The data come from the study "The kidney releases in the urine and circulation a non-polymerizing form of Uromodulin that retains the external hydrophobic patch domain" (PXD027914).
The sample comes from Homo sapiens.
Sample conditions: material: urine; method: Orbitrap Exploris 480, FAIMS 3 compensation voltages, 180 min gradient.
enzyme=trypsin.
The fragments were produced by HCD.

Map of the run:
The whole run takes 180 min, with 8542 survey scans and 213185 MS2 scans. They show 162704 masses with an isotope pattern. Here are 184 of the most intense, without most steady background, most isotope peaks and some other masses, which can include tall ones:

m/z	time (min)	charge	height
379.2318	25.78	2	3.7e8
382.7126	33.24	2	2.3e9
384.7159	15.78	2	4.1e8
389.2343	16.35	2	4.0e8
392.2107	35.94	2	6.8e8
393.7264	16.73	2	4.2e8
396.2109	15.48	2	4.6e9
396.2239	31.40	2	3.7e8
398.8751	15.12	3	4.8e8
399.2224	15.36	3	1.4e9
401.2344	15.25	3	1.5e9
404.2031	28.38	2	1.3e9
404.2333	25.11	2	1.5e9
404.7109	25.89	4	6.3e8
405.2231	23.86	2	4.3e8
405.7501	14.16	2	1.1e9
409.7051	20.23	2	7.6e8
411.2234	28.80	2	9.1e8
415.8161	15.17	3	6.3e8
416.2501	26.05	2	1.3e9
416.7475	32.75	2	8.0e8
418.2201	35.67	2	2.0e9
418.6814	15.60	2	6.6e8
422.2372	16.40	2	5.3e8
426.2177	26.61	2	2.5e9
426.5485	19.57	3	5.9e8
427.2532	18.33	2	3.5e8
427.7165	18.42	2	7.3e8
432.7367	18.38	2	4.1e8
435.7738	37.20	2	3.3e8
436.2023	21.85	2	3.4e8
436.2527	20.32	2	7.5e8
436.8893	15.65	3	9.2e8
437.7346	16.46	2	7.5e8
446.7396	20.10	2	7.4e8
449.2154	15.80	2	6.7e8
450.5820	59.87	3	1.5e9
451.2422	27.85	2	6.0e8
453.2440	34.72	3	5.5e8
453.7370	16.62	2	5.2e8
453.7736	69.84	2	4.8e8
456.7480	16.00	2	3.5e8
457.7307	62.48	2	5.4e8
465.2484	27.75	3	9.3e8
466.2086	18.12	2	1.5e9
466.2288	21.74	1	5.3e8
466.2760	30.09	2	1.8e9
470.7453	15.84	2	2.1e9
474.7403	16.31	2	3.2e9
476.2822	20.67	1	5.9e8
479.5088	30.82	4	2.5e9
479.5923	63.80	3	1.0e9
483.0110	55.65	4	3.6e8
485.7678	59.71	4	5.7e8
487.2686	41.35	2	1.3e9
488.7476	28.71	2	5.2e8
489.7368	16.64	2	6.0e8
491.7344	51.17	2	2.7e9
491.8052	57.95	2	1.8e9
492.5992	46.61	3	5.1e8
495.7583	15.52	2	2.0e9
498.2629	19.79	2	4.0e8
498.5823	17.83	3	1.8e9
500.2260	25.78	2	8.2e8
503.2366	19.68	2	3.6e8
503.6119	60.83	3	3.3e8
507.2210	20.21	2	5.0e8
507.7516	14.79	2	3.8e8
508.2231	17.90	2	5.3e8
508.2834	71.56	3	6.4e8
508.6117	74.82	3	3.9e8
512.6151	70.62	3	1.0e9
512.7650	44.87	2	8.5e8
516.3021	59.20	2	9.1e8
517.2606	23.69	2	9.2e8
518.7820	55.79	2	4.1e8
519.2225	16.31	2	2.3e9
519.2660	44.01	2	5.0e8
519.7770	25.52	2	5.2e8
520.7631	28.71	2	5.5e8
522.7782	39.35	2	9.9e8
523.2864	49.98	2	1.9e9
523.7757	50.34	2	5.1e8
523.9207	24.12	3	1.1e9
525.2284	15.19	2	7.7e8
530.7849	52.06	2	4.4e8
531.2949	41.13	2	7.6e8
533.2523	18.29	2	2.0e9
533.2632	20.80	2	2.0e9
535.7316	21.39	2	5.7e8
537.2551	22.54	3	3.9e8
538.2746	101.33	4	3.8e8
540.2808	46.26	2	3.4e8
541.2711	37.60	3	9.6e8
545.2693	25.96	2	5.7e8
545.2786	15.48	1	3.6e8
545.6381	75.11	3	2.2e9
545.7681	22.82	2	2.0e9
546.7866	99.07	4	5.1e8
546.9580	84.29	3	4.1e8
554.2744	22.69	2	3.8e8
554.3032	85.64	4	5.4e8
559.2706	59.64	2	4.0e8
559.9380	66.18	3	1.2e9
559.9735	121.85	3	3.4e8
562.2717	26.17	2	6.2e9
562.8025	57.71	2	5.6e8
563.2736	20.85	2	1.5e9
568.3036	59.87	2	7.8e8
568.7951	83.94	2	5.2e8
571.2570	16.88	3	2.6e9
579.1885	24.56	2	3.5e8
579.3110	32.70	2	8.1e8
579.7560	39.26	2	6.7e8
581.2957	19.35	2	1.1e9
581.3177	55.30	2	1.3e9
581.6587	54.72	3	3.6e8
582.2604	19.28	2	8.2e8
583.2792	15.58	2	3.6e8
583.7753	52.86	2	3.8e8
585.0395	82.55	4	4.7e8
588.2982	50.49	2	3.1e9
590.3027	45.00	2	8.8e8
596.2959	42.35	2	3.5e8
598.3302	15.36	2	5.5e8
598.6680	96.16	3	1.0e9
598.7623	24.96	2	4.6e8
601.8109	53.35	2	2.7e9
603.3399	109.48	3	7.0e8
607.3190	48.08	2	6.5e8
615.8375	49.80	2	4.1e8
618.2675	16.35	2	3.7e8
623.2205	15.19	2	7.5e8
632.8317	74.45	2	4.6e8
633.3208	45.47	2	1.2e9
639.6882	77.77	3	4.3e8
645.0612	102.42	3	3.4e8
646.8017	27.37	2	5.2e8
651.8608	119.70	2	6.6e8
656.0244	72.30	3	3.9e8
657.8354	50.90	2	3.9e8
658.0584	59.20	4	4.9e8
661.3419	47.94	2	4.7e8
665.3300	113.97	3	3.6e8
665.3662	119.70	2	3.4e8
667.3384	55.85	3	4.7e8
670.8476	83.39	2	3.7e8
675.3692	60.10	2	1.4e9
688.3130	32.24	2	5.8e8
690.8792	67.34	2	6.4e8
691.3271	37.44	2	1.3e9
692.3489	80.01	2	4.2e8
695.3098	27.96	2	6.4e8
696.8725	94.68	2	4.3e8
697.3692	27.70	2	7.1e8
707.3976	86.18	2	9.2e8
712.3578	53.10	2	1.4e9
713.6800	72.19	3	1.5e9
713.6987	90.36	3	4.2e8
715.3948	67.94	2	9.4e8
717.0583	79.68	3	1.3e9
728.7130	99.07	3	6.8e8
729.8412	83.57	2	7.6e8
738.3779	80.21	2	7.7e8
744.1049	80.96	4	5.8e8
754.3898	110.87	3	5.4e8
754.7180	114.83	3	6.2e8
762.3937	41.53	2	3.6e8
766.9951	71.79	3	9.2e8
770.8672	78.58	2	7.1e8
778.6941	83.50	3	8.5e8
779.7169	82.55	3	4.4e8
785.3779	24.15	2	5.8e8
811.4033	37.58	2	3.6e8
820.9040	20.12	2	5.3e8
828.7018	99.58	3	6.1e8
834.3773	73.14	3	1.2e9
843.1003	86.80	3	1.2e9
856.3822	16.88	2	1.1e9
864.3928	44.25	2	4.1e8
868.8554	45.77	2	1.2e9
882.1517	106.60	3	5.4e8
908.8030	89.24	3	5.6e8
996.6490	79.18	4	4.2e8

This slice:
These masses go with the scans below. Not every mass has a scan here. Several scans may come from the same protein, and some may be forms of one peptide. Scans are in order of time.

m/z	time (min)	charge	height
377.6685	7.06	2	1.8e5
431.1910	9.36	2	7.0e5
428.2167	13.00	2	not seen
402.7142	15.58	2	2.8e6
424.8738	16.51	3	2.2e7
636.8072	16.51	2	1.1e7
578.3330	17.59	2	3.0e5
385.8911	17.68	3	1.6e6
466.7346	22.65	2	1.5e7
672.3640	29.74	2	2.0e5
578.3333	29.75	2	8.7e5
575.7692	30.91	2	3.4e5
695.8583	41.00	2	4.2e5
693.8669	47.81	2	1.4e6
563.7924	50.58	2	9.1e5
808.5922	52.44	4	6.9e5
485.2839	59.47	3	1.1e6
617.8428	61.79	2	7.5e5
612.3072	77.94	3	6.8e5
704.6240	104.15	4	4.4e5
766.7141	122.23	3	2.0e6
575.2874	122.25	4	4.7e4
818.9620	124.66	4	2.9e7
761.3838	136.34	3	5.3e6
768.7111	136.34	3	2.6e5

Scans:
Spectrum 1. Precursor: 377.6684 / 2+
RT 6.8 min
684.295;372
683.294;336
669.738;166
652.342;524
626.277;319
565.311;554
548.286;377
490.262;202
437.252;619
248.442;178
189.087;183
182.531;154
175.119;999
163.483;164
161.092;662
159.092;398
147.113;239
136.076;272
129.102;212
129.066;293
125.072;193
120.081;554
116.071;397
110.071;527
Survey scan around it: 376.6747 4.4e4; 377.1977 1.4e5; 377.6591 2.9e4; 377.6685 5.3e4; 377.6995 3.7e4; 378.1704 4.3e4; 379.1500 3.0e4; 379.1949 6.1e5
Peaks accounted for: 175.119 -> y1 +R | 626.277 -> y5 | 683.294 -> y6 +G | 129.066 -> b2 +AG | 120.081 -> immonium F
Best match: AGGSC(cam)FR
Estimated confidence: 0.90
Next best: none close

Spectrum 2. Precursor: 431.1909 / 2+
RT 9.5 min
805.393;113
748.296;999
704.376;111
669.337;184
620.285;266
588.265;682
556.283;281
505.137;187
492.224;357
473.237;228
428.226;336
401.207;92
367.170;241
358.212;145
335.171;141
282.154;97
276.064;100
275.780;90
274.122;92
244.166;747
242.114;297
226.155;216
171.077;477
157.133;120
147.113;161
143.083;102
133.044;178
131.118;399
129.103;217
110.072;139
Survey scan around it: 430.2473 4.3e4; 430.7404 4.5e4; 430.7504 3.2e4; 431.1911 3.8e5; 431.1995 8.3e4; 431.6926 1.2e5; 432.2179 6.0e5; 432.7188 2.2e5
Peaks accounted for: 147.113 -> y1 +K | 244.166 -> y2 +P | 358.212 -> y3 +N | 473.237 -> y4 +D | 588.265 -> y5 +D | 748.296 -> y6 +C(cam) | 274.122 -> b2 +LC(cam) | 129.103 -> y1-18 | 226.155 -> y2-18 | 505.137 -> internal-C(cam)DDN | 133.044 -> immonium C(cam)
Best match: LC(cam)DDNPK
Estimated confidence: 0.99
Next best: none close

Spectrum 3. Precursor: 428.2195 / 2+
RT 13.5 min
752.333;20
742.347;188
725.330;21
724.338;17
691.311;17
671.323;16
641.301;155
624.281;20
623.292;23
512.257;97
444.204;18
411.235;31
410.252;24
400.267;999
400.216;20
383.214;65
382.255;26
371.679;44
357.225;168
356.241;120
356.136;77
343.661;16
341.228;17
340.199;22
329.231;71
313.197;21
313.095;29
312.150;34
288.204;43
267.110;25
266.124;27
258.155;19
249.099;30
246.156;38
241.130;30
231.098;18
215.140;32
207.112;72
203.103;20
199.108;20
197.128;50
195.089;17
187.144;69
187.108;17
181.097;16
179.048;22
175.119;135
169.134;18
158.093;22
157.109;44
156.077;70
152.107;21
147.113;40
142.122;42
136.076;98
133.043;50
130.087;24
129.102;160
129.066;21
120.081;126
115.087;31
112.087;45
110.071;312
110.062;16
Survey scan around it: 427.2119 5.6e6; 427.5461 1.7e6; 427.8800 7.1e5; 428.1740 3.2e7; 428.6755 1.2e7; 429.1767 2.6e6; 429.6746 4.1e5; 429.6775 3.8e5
Peaks accounted for: 175.119 -> y1 +R | 246.156 -> y2 +A | 383.214 -> y3 +H | 512.257 -> y4 +E | 641.301 -> y5 +E | 742.347 -> y6 +T | 371.679 -> y6(2+) | 215.140 -> b2 +LT | 157.109 -> y1-18 | 158.093 -> y1-17 | 623.292 -> y5-18 | 624.281 -> y5-17 | 312.150 -> y5-18(2+) | 724.338 -> y6-18 | 725.330 -> y6-17 | 197.128 -> b2-18 | 187.144 -> a2 | 110.071 -> immonium H | 112.087 -> immonium R-17
Best match: LTEEHAR
Estimated confidence: 0.99
Next best: none close

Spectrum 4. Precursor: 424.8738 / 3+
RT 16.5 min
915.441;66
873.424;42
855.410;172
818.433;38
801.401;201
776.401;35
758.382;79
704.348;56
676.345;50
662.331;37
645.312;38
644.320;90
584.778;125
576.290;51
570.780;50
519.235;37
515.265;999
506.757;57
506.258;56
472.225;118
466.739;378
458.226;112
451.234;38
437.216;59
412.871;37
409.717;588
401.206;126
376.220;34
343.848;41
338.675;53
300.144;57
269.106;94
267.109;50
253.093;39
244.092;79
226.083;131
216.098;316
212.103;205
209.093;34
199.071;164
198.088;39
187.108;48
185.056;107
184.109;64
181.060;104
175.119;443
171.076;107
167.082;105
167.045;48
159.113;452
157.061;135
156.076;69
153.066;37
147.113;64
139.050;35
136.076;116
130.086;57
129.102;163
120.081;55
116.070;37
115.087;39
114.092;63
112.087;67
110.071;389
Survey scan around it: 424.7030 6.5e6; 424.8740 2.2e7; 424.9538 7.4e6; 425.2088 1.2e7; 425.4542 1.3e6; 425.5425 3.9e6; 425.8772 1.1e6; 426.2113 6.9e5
Peaks accounted for: 175.119 -> y1 +R | 437.216 -> y3 +FD | 818.433 -> y6 +PQR | 409.717 -> y6(2+) | 466.739 -> y7(2+) +N | 515.265 -> y8(2+) +P | 343.848 -> y8(3+) | 244.092 -> b2 +NE | 576.290 -> y4-17 | 704.348 -> y5-17 | 801.401 -> y6-17 | 401.206 -> y6-17(2+) | 915.441 -> y7-17 | 458.226 -> y7-17(2+) | 506.258 -> y8-18(2+) | 570.780 -> y9-18(2+) | 226.083 -> b2-18 | 216.098 -> a2 | 184.109 -> internal-PN-28 | 212.103 -> internal-PN | 644.320 -> internal-PQRFD | 112.087 -> immonium R-17 | 120.081 -> immonium F | 506.757 -> y8-18(2+) M+1
Best match: NEPNPQRFDR
Estimated confidence: 0.99
Next best: none close

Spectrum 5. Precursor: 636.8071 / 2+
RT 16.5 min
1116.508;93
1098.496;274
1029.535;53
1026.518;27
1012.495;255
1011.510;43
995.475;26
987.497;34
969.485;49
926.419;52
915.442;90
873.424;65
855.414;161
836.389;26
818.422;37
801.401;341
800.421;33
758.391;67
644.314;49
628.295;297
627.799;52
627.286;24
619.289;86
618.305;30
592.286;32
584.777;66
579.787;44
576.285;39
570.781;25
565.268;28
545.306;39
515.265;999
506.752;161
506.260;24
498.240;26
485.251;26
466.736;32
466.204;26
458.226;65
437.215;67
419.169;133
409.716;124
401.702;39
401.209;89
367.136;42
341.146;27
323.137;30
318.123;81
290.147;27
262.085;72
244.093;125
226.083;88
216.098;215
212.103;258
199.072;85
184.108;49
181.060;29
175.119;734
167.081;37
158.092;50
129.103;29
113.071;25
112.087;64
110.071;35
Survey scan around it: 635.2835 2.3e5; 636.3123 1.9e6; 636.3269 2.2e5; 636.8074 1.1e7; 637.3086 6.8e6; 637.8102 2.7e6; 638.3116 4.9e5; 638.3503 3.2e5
The same neutral mass as scan 4, in a different charge state and at about the same time. Shared peaks include scan 4's b2, y1, y3, y6, y6(2+), y7(2+) and y8(2+).
Peaks accounted for: 175.119 -> y1 +R | 290.147 -> y2 +D | 437.215 -> y3 +F | 818.422 -> y6 +PQR | 409.716 -> y6(2+) | 466.736 -> y7(2+) +N | 515.265 -> y8(2+) +P | 579.787 -> y9(2+) +E | 244.093 -> b2 +NE | 341.146 -> b3 +P | 1098.496 -> b9 | 158.092 -> y1-17 | 576.285 -> y4-17 | 800.421 -> y6-18 | 801.401 -> y6-17 | 401.209 -> y6-17(2+) | 915.442 -> y7-17 | 458.226 -> y7-17(2+) | 1011.510 -> y8-18 | 1012.495 -> y8-17 | 506.260 -> y8-18(2+) | 506.752 -> y8-17(2+) | 570.781 -> y9-18(2+) | 226.083 -> b2-18 | 323.137 -> b3-18 | 216.098 -> a2 | 627.799 -> precursor-18(2+) | 628.295 -> precursor-17(2+) | 184.108 -> internal-PN-28 | 212.103 -> internal-PN | 644.314 -> internal-PQRFD | 112.087 -> immonium R-17
Best match: NEPNPQRFDR
Estimated confidence: 0.99
Next best: none close

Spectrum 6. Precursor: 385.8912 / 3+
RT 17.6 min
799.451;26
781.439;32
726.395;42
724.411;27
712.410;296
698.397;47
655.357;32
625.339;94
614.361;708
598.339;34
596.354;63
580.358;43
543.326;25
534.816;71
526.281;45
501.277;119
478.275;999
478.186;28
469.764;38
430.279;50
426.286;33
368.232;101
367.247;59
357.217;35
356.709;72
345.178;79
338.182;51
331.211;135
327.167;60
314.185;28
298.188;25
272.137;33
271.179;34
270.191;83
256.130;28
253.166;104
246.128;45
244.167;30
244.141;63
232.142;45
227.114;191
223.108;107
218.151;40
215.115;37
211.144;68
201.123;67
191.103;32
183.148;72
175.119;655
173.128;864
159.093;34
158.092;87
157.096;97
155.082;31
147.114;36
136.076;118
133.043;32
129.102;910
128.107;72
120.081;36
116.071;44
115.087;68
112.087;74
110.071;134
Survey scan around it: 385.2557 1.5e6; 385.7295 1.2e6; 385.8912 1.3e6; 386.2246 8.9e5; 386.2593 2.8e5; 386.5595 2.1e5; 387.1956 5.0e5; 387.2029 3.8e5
Peaks accounted for: 175.119 -> y1 +R | 232.142 -> y2 +G | 331.211 -> y3 +V | 430.279 -> y4 +V | 712.410 -> y7 +PNA | 356.709 -> y7(2+) | 478.275 -> y9(2+) +SR | 534.816 -> y10(2+) +I | 201.123 -> b2 +SI | 655.357 -> b6 | 726.395 -> b7 +A | 158.092 -> y1-17 | 215.115 -> y2-17 | 314.185 -> y3-17 | 598.339 -> y6-17 | 469.764 -> y9-17(2+) | 173.128 -> a2 | 698.397 -> a7 | 129.102 -> internal-VG-28 | 157.096 -> internal-VG | 244.141 -> internal-SR | 112.087 -> immonium R-17
Best match: SISRPNAVVGR
Estimated confidence: 0.99
Next best: none close

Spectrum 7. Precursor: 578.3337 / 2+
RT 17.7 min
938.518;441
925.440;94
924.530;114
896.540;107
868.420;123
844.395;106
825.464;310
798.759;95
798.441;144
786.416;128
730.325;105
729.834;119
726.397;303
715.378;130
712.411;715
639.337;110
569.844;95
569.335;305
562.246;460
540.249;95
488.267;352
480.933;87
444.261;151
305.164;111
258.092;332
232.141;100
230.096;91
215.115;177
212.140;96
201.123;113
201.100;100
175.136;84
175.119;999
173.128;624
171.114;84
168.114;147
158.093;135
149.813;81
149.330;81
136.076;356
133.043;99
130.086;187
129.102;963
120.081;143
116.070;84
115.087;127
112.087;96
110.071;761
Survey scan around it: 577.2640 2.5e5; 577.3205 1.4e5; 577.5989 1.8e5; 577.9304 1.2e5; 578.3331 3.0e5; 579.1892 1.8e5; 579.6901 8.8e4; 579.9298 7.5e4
Same neutral mass as scan 6, at another charge and at about the same time. The peaks in common include scan 6's b2, b7, y1, y2 and y7.
Peaks accounted for: 175.119 -> y1 +R | 232.141 -> y2 +G | 712.411 -> y7 | 201.123 -> b2 +SI | 444.261 -> b4 +SR | 726.397 -> b7 +PNA | 825.464 -> b8 +V | 924.530 -> b9 +V | 158.093 -> y1-17 | 215.115 -> y2-17 | 938.518 -> y9-17 | 173.128 -> a2 | 896.540 -> a9 | 569.335 -> precursor-18(2+) | 171.114 -> internal-AV | 112.087 -> immonium R-17
Best match: SISRPNAVVGR
Estimated confidence: 0.99
Next best: none close

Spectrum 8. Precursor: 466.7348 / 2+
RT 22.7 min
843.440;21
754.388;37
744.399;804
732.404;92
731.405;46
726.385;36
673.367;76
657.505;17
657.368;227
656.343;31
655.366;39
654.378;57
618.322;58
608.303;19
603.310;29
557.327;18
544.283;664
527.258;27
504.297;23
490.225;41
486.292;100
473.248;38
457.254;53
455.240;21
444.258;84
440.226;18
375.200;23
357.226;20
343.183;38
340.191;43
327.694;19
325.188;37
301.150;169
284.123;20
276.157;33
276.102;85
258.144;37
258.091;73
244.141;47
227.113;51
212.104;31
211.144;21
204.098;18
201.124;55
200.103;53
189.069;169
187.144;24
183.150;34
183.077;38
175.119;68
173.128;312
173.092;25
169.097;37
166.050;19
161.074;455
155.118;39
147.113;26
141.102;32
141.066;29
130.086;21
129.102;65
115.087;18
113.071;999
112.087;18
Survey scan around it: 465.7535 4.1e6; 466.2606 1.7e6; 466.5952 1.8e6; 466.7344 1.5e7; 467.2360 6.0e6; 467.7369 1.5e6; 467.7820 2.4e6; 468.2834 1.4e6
Peaks accounted for: 204.098 -> y2 +NA | 301.150 -> y3 +P | 457.254 -> y4 +R | 544.283 -> y5 +S | 657.368 -> y6 +I | 744.399 -> y7 +S | 189.069 -> b2 +GM | 276.102 -> b3 +S | 284.123 -> y3-17 | 440.226 -> y4-17 | 527.258 -> y5-17 | 726.385 -> y7-18 | 258.091 -> b3-18 | 161.074 -> a2 | 173.128 -> internal-SI-28 | 201.124 -> internal-SI | 212.104 -> internal-PN | 244.141 -> internal-SR | 357.226 -> internal-ISR | 444.258 -> internal-SISR | 112.087 -> immonium R-17
Best match: GMSISRPNA
Estimated confidence: 0.99
Next best: none close

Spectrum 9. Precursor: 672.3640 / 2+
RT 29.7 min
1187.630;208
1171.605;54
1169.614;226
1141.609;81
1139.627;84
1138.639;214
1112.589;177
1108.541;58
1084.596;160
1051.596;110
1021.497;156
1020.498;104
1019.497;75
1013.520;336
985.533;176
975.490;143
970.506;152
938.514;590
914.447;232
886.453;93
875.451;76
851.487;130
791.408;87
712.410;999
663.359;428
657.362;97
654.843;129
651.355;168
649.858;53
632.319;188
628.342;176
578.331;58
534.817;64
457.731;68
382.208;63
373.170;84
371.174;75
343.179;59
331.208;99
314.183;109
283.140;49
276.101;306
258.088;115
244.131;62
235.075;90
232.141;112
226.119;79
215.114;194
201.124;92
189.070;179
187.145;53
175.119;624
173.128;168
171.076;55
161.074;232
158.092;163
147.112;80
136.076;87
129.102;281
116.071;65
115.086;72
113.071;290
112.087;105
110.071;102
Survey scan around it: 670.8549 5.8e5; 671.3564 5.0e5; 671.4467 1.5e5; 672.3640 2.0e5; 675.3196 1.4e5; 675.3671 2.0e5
Against scan 7, the neutral mass is about 188.06 Da heavier. Shared peaks include scan 7's y1, y2 and y7. Shifted by that mass: that scan's b4 to 632.319 (b6 here), b7 to 914.447 (b9 here), b8 to 1013.520 (b10 here), b9 to 1112.589 (b11 here).
Peaks accounted for: 175.119 -> y1 +R | 232.141 -> y2 +G | 331.208 -> y3 +V | 712.410 -> y7 | 534.817 -> y10(2+) +ISR | 578.331 -> y11(2+) +S | 189.070 -> b2 +GM | 276.101 -> b3 +S | 632.319 -> b6 +ISR | 914.447 -> b9 +PNA | 457.731 -> b9(2+) | 1013.520 -> b10 +V | 1112.589 -> b11 +V | 1169.614 -> b12 +G | 158.092 -> y1-17 | 215.114 -> y2-17 | 314.183 -> y3-17 | 851.487 -> y8-17 | 938.514 -> y9-17 | 1051.596 -> y10-17 | 1138.639 -> y11-17 | 258.088 -> b3-18 | 371.174 -> b4-18 | 161.074 -> a2 | 886.453 -> a9 | 1084.596 -> a11 | 1141.609 -> a12 | 663.359 -> precursor-18(2+) | 173.128 -> internal-SI-28 | 201.124 -> internal-SI | 283.140 -> internal-PNA | 382.208 -> internal-PNAV | 112.087 -> immonium R-17
Best match: GMSISRPNAVVGR
Estimated confidence: 0.99
Next best: none close

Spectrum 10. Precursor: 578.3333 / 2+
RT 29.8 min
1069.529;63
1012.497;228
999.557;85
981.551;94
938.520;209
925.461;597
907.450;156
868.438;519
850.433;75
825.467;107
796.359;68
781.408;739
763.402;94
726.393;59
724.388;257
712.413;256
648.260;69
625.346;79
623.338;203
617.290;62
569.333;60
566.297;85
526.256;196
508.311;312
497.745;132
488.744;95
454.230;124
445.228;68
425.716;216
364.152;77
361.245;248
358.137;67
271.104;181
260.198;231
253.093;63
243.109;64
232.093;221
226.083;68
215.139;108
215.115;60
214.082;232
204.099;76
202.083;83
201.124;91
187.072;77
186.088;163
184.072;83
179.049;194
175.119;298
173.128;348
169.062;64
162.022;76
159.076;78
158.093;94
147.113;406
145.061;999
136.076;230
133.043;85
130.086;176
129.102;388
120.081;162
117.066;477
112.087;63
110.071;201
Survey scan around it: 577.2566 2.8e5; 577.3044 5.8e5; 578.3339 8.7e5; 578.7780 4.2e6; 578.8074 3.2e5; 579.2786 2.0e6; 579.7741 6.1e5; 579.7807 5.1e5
Same neutral mass as scan 6, at another charge, but 12 min later. Recurring here: that scan's b2, b7, y1 and y7.
Peaks accounted for: 175.119 -> y1 +R | 712.413 -> y7 | 201.124 -> b2 +SI | 726.393 -> b7 | 825.467 -> b8 +V | 981.551 -> b10 +VG | 158.093 -> y1-17 | 215.115 -> y2-17 | 938.520 -> y9-17 | 173.128 -> a2 | 569.333 -> precursor-18(2+) | 112.087 -> immonium R-17
Best match: SISRPNAVVGR
Estimated confidence: 0.80
Next best: other (0.20)

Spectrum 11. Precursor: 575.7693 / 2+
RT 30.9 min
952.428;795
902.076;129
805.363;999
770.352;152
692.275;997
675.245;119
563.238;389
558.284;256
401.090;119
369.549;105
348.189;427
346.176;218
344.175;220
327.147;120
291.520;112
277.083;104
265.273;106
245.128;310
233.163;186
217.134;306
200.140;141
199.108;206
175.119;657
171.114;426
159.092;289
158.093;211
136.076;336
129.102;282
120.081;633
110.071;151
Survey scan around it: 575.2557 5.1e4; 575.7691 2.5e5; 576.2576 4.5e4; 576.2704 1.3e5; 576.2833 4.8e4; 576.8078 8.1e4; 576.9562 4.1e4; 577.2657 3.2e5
Peaks accounted for: 175.119 -> y1 +R | 563.238 -> y5 | 692.275 -> y6 +E | 805.363 -> y7 +I | 952.428 -> y8 +F | 199.108 -> b2 +TP | 346.176 -> b3 +F | 158.093 -> y1-17 | 675.245 -> y6-17 | 171.114 -> a2 | 217.134 -> internal-PF-28 | 245.128 -> internal-PF | 120.081 -> immonium F
Best match: TPFIEC(cam)NGGR
Estimated confidence: 0.99
Next best: none close

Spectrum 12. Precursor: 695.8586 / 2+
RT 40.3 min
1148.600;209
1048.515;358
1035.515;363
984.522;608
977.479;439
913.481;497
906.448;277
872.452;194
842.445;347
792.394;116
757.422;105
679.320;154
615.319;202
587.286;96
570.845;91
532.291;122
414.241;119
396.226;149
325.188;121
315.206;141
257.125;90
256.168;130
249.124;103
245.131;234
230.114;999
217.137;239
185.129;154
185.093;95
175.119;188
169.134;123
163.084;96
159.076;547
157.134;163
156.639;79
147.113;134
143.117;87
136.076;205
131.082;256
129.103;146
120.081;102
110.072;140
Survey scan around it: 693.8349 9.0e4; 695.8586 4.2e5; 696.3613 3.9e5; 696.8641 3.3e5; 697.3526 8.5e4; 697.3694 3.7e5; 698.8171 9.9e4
Peaks accounted for: 175.119 -> y1 +R | 532.291 -> y5 | 679.320 -> y6 +M(ox) | 792.394 -> y7 +L | 906.448 -> y8 +N | 977.479 -> y9 +A | 1048.515 -> y10 +A | 159.076 -> b2 +SA | 230.114 -> b3 +A | 414.241 -> b5 +LA | 615.319 -> y6-64 | 842.445 -> y8-64 | 913.481 -> y9-64 | 984.522 -> y10-64 | 325.188 -> b4-18 | 396.226 -> b5-18 | 131.082 -> a2 | 157.134 -> internal-AL-28 | 185.129 -> internal-AL | 256.168 -> internal-AAL | 257.125 -> internal-AAN
Best match: SAALAANLM(ox)NSGVR
Estimated confidence: 0.99
Next best: none close

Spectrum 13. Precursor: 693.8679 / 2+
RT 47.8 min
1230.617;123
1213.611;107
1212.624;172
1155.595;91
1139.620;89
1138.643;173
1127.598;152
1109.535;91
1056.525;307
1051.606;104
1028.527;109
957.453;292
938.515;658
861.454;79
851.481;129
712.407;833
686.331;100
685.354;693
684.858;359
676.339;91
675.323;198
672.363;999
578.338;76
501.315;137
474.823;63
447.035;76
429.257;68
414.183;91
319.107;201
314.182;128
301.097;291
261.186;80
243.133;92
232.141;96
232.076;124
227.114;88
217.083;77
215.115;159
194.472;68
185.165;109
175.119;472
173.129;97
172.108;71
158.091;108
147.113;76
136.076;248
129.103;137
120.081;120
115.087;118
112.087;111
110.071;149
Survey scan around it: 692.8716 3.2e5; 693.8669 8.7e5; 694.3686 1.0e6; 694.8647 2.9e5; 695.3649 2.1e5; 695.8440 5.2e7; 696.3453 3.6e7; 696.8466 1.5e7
Relative to scan 9, the neutral mass is about 43.01 Da heavier. Recurring here: scan 9's y1, y2, y7 and y11(2+). Moved by the same mass: that scan's b2 to 232.076, b3 to 319.107, b6 to 675.323, b9 to 957.453, b10 to 1056.525.
Peaks accounted for: 175.119 -> y1 +R | 232.141 -> y2 +G | 501.315 -> y5 +AVV | 712.407 -> y7 +PN | 578.338 -> y11(2+) | 232.076 -> b2 +(carb)-GM | 319.107 -> b3 +S | 675.323 -> b6 +ISR | 957.453 -> b9 +PNA | 1056.525 -> b10 +V | 1155.595 -> b11 +V | 1212.624 -> b12 +G | 158.091 -> y1-17 | 215.115 -> y2-17 | 314.182 -> y3-17 | 851.481 -> y8-17 | 938.515 -> y9-17 | 1051.606 -> y10-17 | 1138.643 -> y11-17 | 301.097 -> b3-18 | 414.183 -> b4-18 | 1028.527 -> a10 | 1127.598 -> a11 | 684.858 -> precursor-18(2+) | 685.354 -> precursor-17(2+) | 112.087 -> immonium R-17
Best match: (carb)-GMSISRPNAVVGR
Estimated confidence: 0.85
Next best: other (0.15)

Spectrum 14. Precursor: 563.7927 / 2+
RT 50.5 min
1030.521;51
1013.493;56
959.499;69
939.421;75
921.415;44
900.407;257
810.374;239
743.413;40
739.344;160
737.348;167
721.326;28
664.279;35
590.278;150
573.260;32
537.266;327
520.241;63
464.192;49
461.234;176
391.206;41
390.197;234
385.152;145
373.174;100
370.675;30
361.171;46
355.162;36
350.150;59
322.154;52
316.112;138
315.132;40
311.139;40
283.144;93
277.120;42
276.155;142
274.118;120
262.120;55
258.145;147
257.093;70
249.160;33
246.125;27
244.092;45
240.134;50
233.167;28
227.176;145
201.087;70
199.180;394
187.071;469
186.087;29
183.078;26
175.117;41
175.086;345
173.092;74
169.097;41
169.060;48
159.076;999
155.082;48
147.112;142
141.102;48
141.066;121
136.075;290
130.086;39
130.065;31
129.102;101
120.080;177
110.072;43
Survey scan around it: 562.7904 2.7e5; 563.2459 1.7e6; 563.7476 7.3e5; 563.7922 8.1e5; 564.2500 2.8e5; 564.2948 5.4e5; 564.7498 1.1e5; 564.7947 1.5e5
Peaks accounted for: 147.112 -> y1 +K | 276.155 -> y2 +E | 461.234 -> y4 +GQ | 590.278 -> y5 +E | 737.348 -> y6 +F | 900.407 -> y7 +Y | 1013.493 -> y8 +L | 227.176 -> b2 +LL | 129.102 -> y1-18 | 130.086 -> y1-17 | 258.145 -> y2-18 | 199.180 -> a2 | 315.132 -> internal-EGQ | 120.080 -> immonium F | 136.075 -> immonium Y
Best match: LLYFEGQEK
Estimated confidence: 0.99
Next best: none close

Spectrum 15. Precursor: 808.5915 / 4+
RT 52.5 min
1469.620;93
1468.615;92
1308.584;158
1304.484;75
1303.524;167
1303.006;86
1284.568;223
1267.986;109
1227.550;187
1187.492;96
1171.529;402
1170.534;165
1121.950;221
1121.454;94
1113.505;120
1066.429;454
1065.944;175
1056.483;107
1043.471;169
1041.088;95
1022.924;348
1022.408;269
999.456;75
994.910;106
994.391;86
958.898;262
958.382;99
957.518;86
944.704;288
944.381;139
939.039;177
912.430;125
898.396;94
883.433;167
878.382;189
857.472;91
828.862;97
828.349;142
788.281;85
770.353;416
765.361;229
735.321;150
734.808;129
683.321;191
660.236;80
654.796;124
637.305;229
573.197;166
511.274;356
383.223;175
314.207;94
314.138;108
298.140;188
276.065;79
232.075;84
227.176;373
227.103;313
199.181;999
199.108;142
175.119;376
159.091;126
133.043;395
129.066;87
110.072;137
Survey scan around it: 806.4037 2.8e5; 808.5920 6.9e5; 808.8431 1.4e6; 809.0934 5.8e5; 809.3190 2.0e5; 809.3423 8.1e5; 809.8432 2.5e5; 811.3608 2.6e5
Peaks accounted for: 175.119 -> y1 +R | 511.274 -> y4 +QAH | 683.321 -> y6 +GD | 770.353 -> y7 +S | 883.433 -> y8 +L | 1043.471 -> y9 +C(cam) | 1171.529 -> y11 +GA | 1308.584 -> y12 +H | 654.796 -> y12(2+) | 1468.615 -> y13 +C(cam) | 734.808 -> y13(2+) | 878.382 -> y15(2+) +TW | 958.382 -> y16(2+) +C(cam) | 1022.408 -> y18(2+) +GA | 1065.944 -> y19(2+) +S | 1187.492 -> y21(2+) +N(deam)Q | 1303.006 -> y23(2+) +AC(cam) | 944.381 -> y25(3+) +PE | 227.176 -> b2 +LL | 314.207 -> b3 +S | 1303.524 -> b24(2+) | 1121.454 -> y20-17(2+) | 383.223 -> b4-18 | 1227.550 -> b12-18 | 199.181 -> a2 | 129.066 -> internal-GA | 199.108 -> internal-PE-28 | 227.103 -> internal-PE | 232.075 -> internal-AC(cam) | 276.065 -> internal-C(cam)N(deam) | 298.140 -> internal-PEA | 573.197 -> internal-PEAC(cam)N(deam) | 110.072 -> immonium H | 133.043 -> immonium C(cam) | 159.091 -> immonium W | 1121.950 -> y20-17(2+) M+1 | 1469.620 -> y13 M+1
Best match: LLSSPEAC(cam)N(deam)QSGAC(cam)TWC(cam)HGAC(cam)LSGDQAHR
Estimated confidence: 0.50
Next best: LLSSPEAC(cam)NQ(deam)SGAC(cam)TWC(cam)HGAC(cam)LSGDQAHR (0.10); other (0.40)

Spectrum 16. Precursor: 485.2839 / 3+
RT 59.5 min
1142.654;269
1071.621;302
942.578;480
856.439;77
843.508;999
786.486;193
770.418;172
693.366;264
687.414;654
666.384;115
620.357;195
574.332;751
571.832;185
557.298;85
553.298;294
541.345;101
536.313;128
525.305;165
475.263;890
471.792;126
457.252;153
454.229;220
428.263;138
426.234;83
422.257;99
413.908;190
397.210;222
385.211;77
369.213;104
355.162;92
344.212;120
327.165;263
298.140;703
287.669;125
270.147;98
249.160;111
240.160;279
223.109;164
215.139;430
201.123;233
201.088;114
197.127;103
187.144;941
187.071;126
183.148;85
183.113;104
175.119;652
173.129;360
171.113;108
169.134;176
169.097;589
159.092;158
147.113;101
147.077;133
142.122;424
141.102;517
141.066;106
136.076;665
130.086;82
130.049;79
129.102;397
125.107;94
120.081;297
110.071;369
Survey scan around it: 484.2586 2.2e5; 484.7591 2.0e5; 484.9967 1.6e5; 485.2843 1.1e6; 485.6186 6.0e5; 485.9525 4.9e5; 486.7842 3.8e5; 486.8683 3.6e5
Peaks accounted for: 175.119 -> y1 +R | 475.263 -> y4 +GKD | 574.332 -> y5 +V | 287.669 -> y5(2+) | 687.414 -> y6 +L | 344.212 -> y6(2+) | 786.486 -> y7 +V | 843.508 -> y8 +G | 422.257 -> y8(2+) | 942.578 -> y9 +V | 471.792 -> y9(2+) | 1071.621 -> y10 +E | 536.313 -> y10(2+) | 1142.654 -> y11 +A | 571.832 -> y11(2+) | 620.357 -> y12(2+) +P | 413.908 -> y12(3+) | 215.139 -> b2 +IT | 457.252 -> y4-18 | 197.127 -> b2-18 | 187.144 -> a2 | 141.102 -> internal-PA-28 | 169.097 -> internal-PA | 201.088 -> internal-AE | 270.147 -> internal-TPA | 298.140 -> internal-PAE | 385.211 -> internal-EVGV | 397.210 -> internal-PAEV | 454.229 -> internal-PAEVG | 553.298 -> internal-PAEVGV
Best match: ITPAEVGVLVGKDR
Estimated confidence: 0.99
Next best: none close

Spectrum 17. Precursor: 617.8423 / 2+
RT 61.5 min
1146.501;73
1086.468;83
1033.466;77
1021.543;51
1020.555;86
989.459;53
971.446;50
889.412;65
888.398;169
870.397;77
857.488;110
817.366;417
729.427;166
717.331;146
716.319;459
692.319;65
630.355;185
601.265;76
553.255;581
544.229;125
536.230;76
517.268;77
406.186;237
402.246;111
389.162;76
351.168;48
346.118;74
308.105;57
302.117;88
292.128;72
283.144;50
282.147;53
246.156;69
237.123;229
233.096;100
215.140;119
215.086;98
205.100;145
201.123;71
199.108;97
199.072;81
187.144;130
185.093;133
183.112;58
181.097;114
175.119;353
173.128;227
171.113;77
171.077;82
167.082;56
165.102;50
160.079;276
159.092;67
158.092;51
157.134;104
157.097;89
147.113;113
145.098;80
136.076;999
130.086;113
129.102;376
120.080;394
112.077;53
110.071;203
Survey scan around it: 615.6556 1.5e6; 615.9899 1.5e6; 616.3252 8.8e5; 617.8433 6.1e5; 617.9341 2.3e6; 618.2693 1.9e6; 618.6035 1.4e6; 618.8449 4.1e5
Peaks accounted for: 175.119 -> y1 +R | 402.246 -> y3 +VQ | 517.268 -> y4 +D | 630.355 -> y5 +L | 729.427 -> y6 +V | 857.488 -> y7 +Q | 1020.555 -> y8 +Y | 215.140 -> b2 +LT | 158.092 -> y1-17 | 187.144 -> a2 | 136.076 -> immonium Y
Best match: LTYQVLDVQR
Estimated confidence: 0.99
Next best: none close

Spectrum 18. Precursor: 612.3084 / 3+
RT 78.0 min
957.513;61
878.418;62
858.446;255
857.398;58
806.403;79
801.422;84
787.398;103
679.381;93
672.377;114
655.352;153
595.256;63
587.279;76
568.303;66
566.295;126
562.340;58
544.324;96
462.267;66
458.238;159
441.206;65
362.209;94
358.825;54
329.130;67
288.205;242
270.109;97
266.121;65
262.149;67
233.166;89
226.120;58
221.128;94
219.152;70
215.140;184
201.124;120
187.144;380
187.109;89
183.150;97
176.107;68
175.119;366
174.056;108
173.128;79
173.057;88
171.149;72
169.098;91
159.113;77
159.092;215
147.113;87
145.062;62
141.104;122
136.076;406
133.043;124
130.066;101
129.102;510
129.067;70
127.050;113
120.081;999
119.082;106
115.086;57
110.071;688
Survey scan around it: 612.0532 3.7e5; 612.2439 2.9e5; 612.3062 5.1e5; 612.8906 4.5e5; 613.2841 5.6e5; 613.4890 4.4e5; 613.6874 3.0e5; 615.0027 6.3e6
Peaks accounted for: 175.119 -> y1 +R | 288.205 -> y2 +L | 544.324 -> y4 +QQ | 672.377 -> y5 +Q | 787.398 -> y6 +D | 858.446 -> y7 +A | 957.513 -> y8 +V | 215.140 -> b2 +TL | 362.209 -> b3 +F | 878.418 -> b7 | 655.352 -> y5-17 | 187.144 -> a2 | 120.081 -> immonium F | 133.043 -> immonium C(cam)
Best match: TLFIQC(cam)DVADQQQLR
Estimated confidence: 0.99
Next best: none close

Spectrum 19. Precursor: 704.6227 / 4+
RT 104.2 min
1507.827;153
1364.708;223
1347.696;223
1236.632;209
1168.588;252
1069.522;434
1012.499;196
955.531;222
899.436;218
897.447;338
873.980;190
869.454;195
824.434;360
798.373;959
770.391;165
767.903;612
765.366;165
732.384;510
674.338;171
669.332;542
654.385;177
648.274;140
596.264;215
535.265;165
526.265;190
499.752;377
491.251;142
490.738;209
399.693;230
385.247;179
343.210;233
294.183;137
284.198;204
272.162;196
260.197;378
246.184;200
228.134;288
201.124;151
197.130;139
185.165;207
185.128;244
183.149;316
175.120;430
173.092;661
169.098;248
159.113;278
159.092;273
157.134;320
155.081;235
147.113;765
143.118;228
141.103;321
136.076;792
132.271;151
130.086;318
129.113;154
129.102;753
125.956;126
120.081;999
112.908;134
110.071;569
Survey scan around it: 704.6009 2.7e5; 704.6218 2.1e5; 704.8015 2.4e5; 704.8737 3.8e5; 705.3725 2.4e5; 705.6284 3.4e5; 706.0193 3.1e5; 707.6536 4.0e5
Peaks accounted for: 147.113 -> y1 +K | 246.184 -> y2 +V | 765.366 -> y6 | 1236.632 -> y10 | 1364.708 -> y11 +Q | 732.384 -> y12(2+) +V | 767.903 -> y13(2+) +A | 824.434 -> y14(2+) +L | 873.980 -> y15(2+) +V | 343.210 -> b3 +SVR | 669.332 -> b6 +PND | 798.373 -> b7 +E | 399.693 -> b7(2+) | 897.447 -> b8 +V | 499.752 -> b9(2+) +T | 1069.522 -> b10 +A | 535.265 -> b10(2+) | 1168.588 -> b11 +V | 129.102 -> y1-18 | 130.086 -> y1-17 | 674.338 -> y11-17(2+) | 169.098 -> b2-18 | 490.738 -> b9-18(2+) | 526.265 -> b10-18(2+) | 159.113 -> a2 | 869.454 -> a8 | 155.081 -> internal-TA-18 | 157.134 -> internal-LA-28 | 173.092 -> internal-TA | 185.128 -> internal-LA | 201.124 -> internal-VT | 228.134 -> internal-VQ | 272.162 -> internal-VTA | 284.198 -> internal-AVL | 385.247 -> internal-TAVL | 129.113 -> immonium R
Best match: SVRPNDEVTAVLAVQTELKEC(cam)MVVK
Estimated confidence: 0.99
Next best: none close

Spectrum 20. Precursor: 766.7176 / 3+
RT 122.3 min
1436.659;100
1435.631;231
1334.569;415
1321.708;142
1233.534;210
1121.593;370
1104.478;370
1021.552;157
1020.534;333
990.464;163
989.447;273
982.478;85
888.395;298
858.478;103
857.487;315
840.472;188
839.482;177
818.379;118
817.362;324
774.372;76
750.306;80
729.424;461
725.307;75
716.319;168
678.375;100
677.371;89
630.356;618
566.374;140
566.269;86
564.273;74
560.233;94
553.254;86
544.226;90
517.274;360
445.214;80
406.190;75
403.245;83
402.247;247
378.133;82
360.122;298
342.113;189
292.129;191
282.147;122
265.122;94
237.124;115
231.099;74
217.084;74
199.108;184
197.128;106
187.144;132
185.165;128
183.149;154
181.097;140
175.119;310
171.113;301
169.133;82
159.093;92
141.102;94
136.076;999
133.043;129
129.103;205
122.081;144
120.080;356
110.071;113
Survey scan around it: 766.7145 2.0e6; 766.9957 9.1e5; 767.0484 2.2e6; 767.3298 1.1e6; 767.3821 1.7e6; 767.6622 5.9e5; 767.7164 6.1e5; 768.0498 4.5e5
Relative to scan 17, this peptide measures about 1063.46 Da heavier. The peaks in common include scan 17's y1, y3, y4, y5, y6, y7 and y8.
Peaks accounted for: 175.119 -> y1 +R | 402.247 -> y3 +VQ | 517.274 -> y4 +D | 630.356 -> y5 +L | 729.424 -> y6 +V | 857.487 -> y7 +Q | 1020.534 -> y8 +Y | 1121.593 -> y9 +T | 1321.708 -> y11 +SL | 231.099 -> b2 +ET | 378.133 -> b3 +M(ox) | 750.306 -> b7 | 839.482 -> y7-18 | 840.472 -> y7-17 | 360.122 -> b3-18 | 560.233 -> b5-18 | 171.113 -> internal-GL | 292.129 -> internal-YQ | 136.076 -> immonium Y
Best match: ETM(ox)LSDGLNSLTYQVLDVQR
Estimated confidence: 0.99
Next best: none close

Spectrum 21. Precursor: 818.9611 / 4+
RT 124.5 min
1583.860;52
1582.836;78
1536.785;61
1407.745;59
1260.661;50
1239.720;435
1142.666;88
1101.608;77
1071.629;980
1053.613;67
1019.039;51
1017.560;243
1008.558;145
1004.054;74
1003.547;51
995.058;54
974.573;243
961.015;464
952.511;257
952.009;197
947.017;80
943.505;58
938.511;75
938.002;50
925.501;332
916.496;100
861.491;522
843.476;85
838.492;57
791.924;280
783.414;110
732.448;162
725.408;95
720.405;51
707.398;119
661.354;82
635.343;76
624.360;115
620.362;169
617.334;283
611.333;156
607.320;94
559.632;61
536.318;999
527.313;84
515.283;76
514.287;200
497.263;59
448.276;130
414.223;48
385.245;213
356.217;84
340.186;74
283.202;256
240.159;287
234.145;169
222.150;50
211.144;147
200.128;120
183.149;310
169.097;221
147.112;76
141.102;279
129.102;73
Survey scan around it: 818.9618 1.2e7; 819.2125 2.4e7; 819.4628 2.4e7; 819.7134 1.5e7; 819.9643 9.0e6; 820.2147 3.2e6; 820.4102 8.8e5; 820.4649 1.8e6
Peaks accounted for: nothing assigned
Best match: no reliable match

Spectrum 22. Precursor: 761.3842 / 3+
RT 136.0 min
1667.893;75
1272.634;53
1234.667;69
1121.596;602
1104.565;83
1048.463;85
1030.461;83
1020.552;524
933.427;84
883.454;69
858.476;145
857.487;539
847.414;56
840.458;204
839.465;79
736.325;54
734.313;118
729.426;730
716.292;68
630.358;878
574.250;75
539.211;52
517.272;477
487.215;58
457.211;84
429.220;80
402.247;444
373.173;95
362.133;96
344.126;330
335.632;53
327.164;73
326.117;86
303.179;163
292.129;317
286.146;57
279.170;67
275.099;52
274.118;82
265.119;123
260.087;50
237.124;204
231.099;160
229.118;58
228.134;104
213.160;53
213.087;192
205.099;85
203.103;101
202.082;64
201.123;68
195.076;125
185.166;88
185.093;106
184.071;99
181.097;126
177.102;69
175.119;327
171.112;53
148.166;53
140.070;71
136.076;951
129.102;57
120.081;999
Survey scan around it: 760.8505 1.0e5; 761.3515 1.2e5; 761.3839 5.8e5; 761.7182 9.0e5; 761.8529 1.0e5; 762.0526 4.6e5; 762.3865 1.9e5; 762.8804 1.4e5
Compared with scan 20, this peptide measures about 16.00 Da lighter. The peaks in common include that scan's y1, y3, y4, y5, y6, y7, y8 and y9. Shifted by that mass: scan 20's b7 to 734.313.
Peaks accounted for: 175.119 -> y1 +R | 303.179 -> y2 +Q | 402.247 -> y3 +V | 517.272 -> y4 +D | 630.358 -> y5 +L | 729.426 -> y6 +V | 857.487 -> y7 +Q | 1020.552 -> y8 +Y | 1121.596 -> y9 +T | 1234.667 -> y10 +L | 231.099 -> b2 +ET | 734.313 -> b7 | 1048.463 -> b10 +LNS | 839.465 -> y7-18 | 840.458 -> y7-17 | 1104.565 -> y9-17 | 213.087 -> b2-18 | 344.126 -> b3-18 | 457.211 -> b4-18 | 716.292 -> b7-18 | 1030.461 -> b10-18 | 203.103 -> a2 | 171.112 -> internal-GL | 184.071 -> internal-NS-18 | 185.166 -> internal-VL-28 | 201.123 -> internal-LS | 202.082 -> internal-NS | 213.160 -> internal-VL | 228.134 -> internal-LN | 229.118 -> internal-LD | 237.124 -> internal-TY-28 | 260.087 -> internal-SDG | 265.119 -> internal-TY | 292.129 -> internal-YQ | 373.173 -> internal-LSDG | 136.076 -> immonium Y
Best match: ETMLSDGLNSLTYQVLDVQR
Estimated confidence: 0.99
Next best: none close

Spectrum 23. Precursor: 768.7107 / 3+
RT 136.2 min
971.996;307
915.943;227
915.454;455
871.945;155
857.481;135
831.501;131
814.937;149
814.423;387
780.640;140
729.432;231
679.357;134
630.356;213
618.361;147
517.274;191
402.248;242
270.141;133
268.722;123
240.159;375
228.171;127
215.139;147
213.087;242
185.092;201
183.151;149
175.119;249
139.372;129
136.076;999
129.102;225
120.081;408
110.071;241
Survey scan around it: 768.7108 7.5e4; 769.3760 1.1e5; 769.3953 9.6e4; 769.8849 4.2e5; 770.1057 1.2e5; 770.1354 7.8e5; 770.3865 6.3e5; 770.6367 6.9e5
Peaks accounted for: 175.119 -> y1 +R | 402.248 -> y3 +VQ | 517.274 -> y4 +D | 630.356 -> y5 +L | 729.432 -> y6 +V | 857.481 -> y7 +Q | 871.945 -> y15(2+) | 915.454 -> y16(2+) +S | 971.996 -> y17(2+) +L | 213.087 -> b2-18 | 215.139 -> internal-LT | 136.076 -> immonium Y
Best match: ETMLSDGLNSLTYQVLDVQR + a sodium ion in place of a proton (+21.982 Da) (site open)
Estimated confidence: 0.40
Next best: other (0.60)

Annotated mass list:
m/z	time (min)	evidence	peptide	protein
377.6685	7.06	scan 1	AGGSC(cam)FR	MEGF8
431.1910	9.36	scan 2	LC(cam)DDNPK	PIP
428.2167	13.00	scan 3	LTEEHAR	ACTN1
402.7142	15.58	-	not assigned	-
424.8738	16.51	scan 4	NEPNPQRFDR	B4GALT1
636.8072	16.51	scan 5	NEPNPQRFDR	B4GALT1
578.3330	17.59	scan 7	SISRPNAVVGR	B4GALT1
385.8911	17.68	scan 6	SISRPNAVVGR	B4GALT1
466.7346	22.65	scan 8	GMSISRPNA	B4GALT1
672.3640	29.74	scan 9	GMSISRPNAVVGR	B4GALT1
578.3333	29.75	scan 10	SISRPNAVVGR (uncertain)	B4GALT1, if the peptide is right
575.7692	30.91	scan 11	TPFIEC(cam)NGGR	COL4A2
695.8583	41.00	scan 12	SAALAANLM(ox)NSGVR	HPGD
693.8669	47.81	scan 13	(carb)-GMSISRPNAVVGR	B4GALT1
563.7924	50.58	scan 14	LLYFEGQEK	COL4A2
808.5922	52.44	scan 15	LLSSPEAC(cam)N(deam)QSGAC(cam)TWC(cam)HGAC(cam)LSGDQAHR (uncertain)	MEGF8, if the peptide is right
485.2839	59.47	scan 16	ITPAEVGVLVGKDR	PFN1
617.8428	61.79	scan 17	LTYQVLDVQR	B4GALT1
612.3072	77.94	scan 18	TLFIQC(cam)DVADQQQLR	HPGD
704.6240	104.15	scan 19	SVRPNDEVTAVLAVQTELKEC(cam)MVVK	PIP
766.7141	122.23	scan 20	ETM(ox)LSDGLNSLTYQVLDVQR	B4GALT1
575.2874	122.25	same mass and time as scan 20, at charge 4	ETM(ox)LSDGLNSLTYQVLDVQR	B4GALT1
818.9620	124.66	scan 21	not assigned	-
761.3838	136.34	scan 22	ETMLSDGLNSLTYQVLDVQR	B4GALT1
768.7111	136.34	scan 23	ETMLSDGLNSLTYQVLDVQR with a sodium ion in place of a proton (+21.982 Da) (unlocalised) (only a guess)	B4GALT1, if the peptide is right

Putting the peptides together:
- Scans 2 and 19: 2 peptides of Prolactin-inducible protein (PIP, P12273). These scans cover residues 45-69 and 90-96 of its 146 residues.
- Scans 4, 5, 6, 7, 8, 9, 13, 17, 20 and 22: 6 peptides of Beta-1,4-galactosyltransferase 1 (B4GALT1, P15291). These scans cover residues 325-337, 349-358 and 364-383 of its 398 residues. Scans 10 and 23 may belong here too.
- Scans 11 and 14: 2 peptides of Collagen alpha-2(IV) chain (COL4A2, P08572). These scans cover residues 1517-1525 and 1653-1662 of its 1712 residues.
- Scans 12 and 18: 2 peptides of 15-hydroxyprostaglandin dehydrogenase [NAD(+)] (HPGD, P15428). These scans cover residues 58-72 and 164-177 of its 266 residues.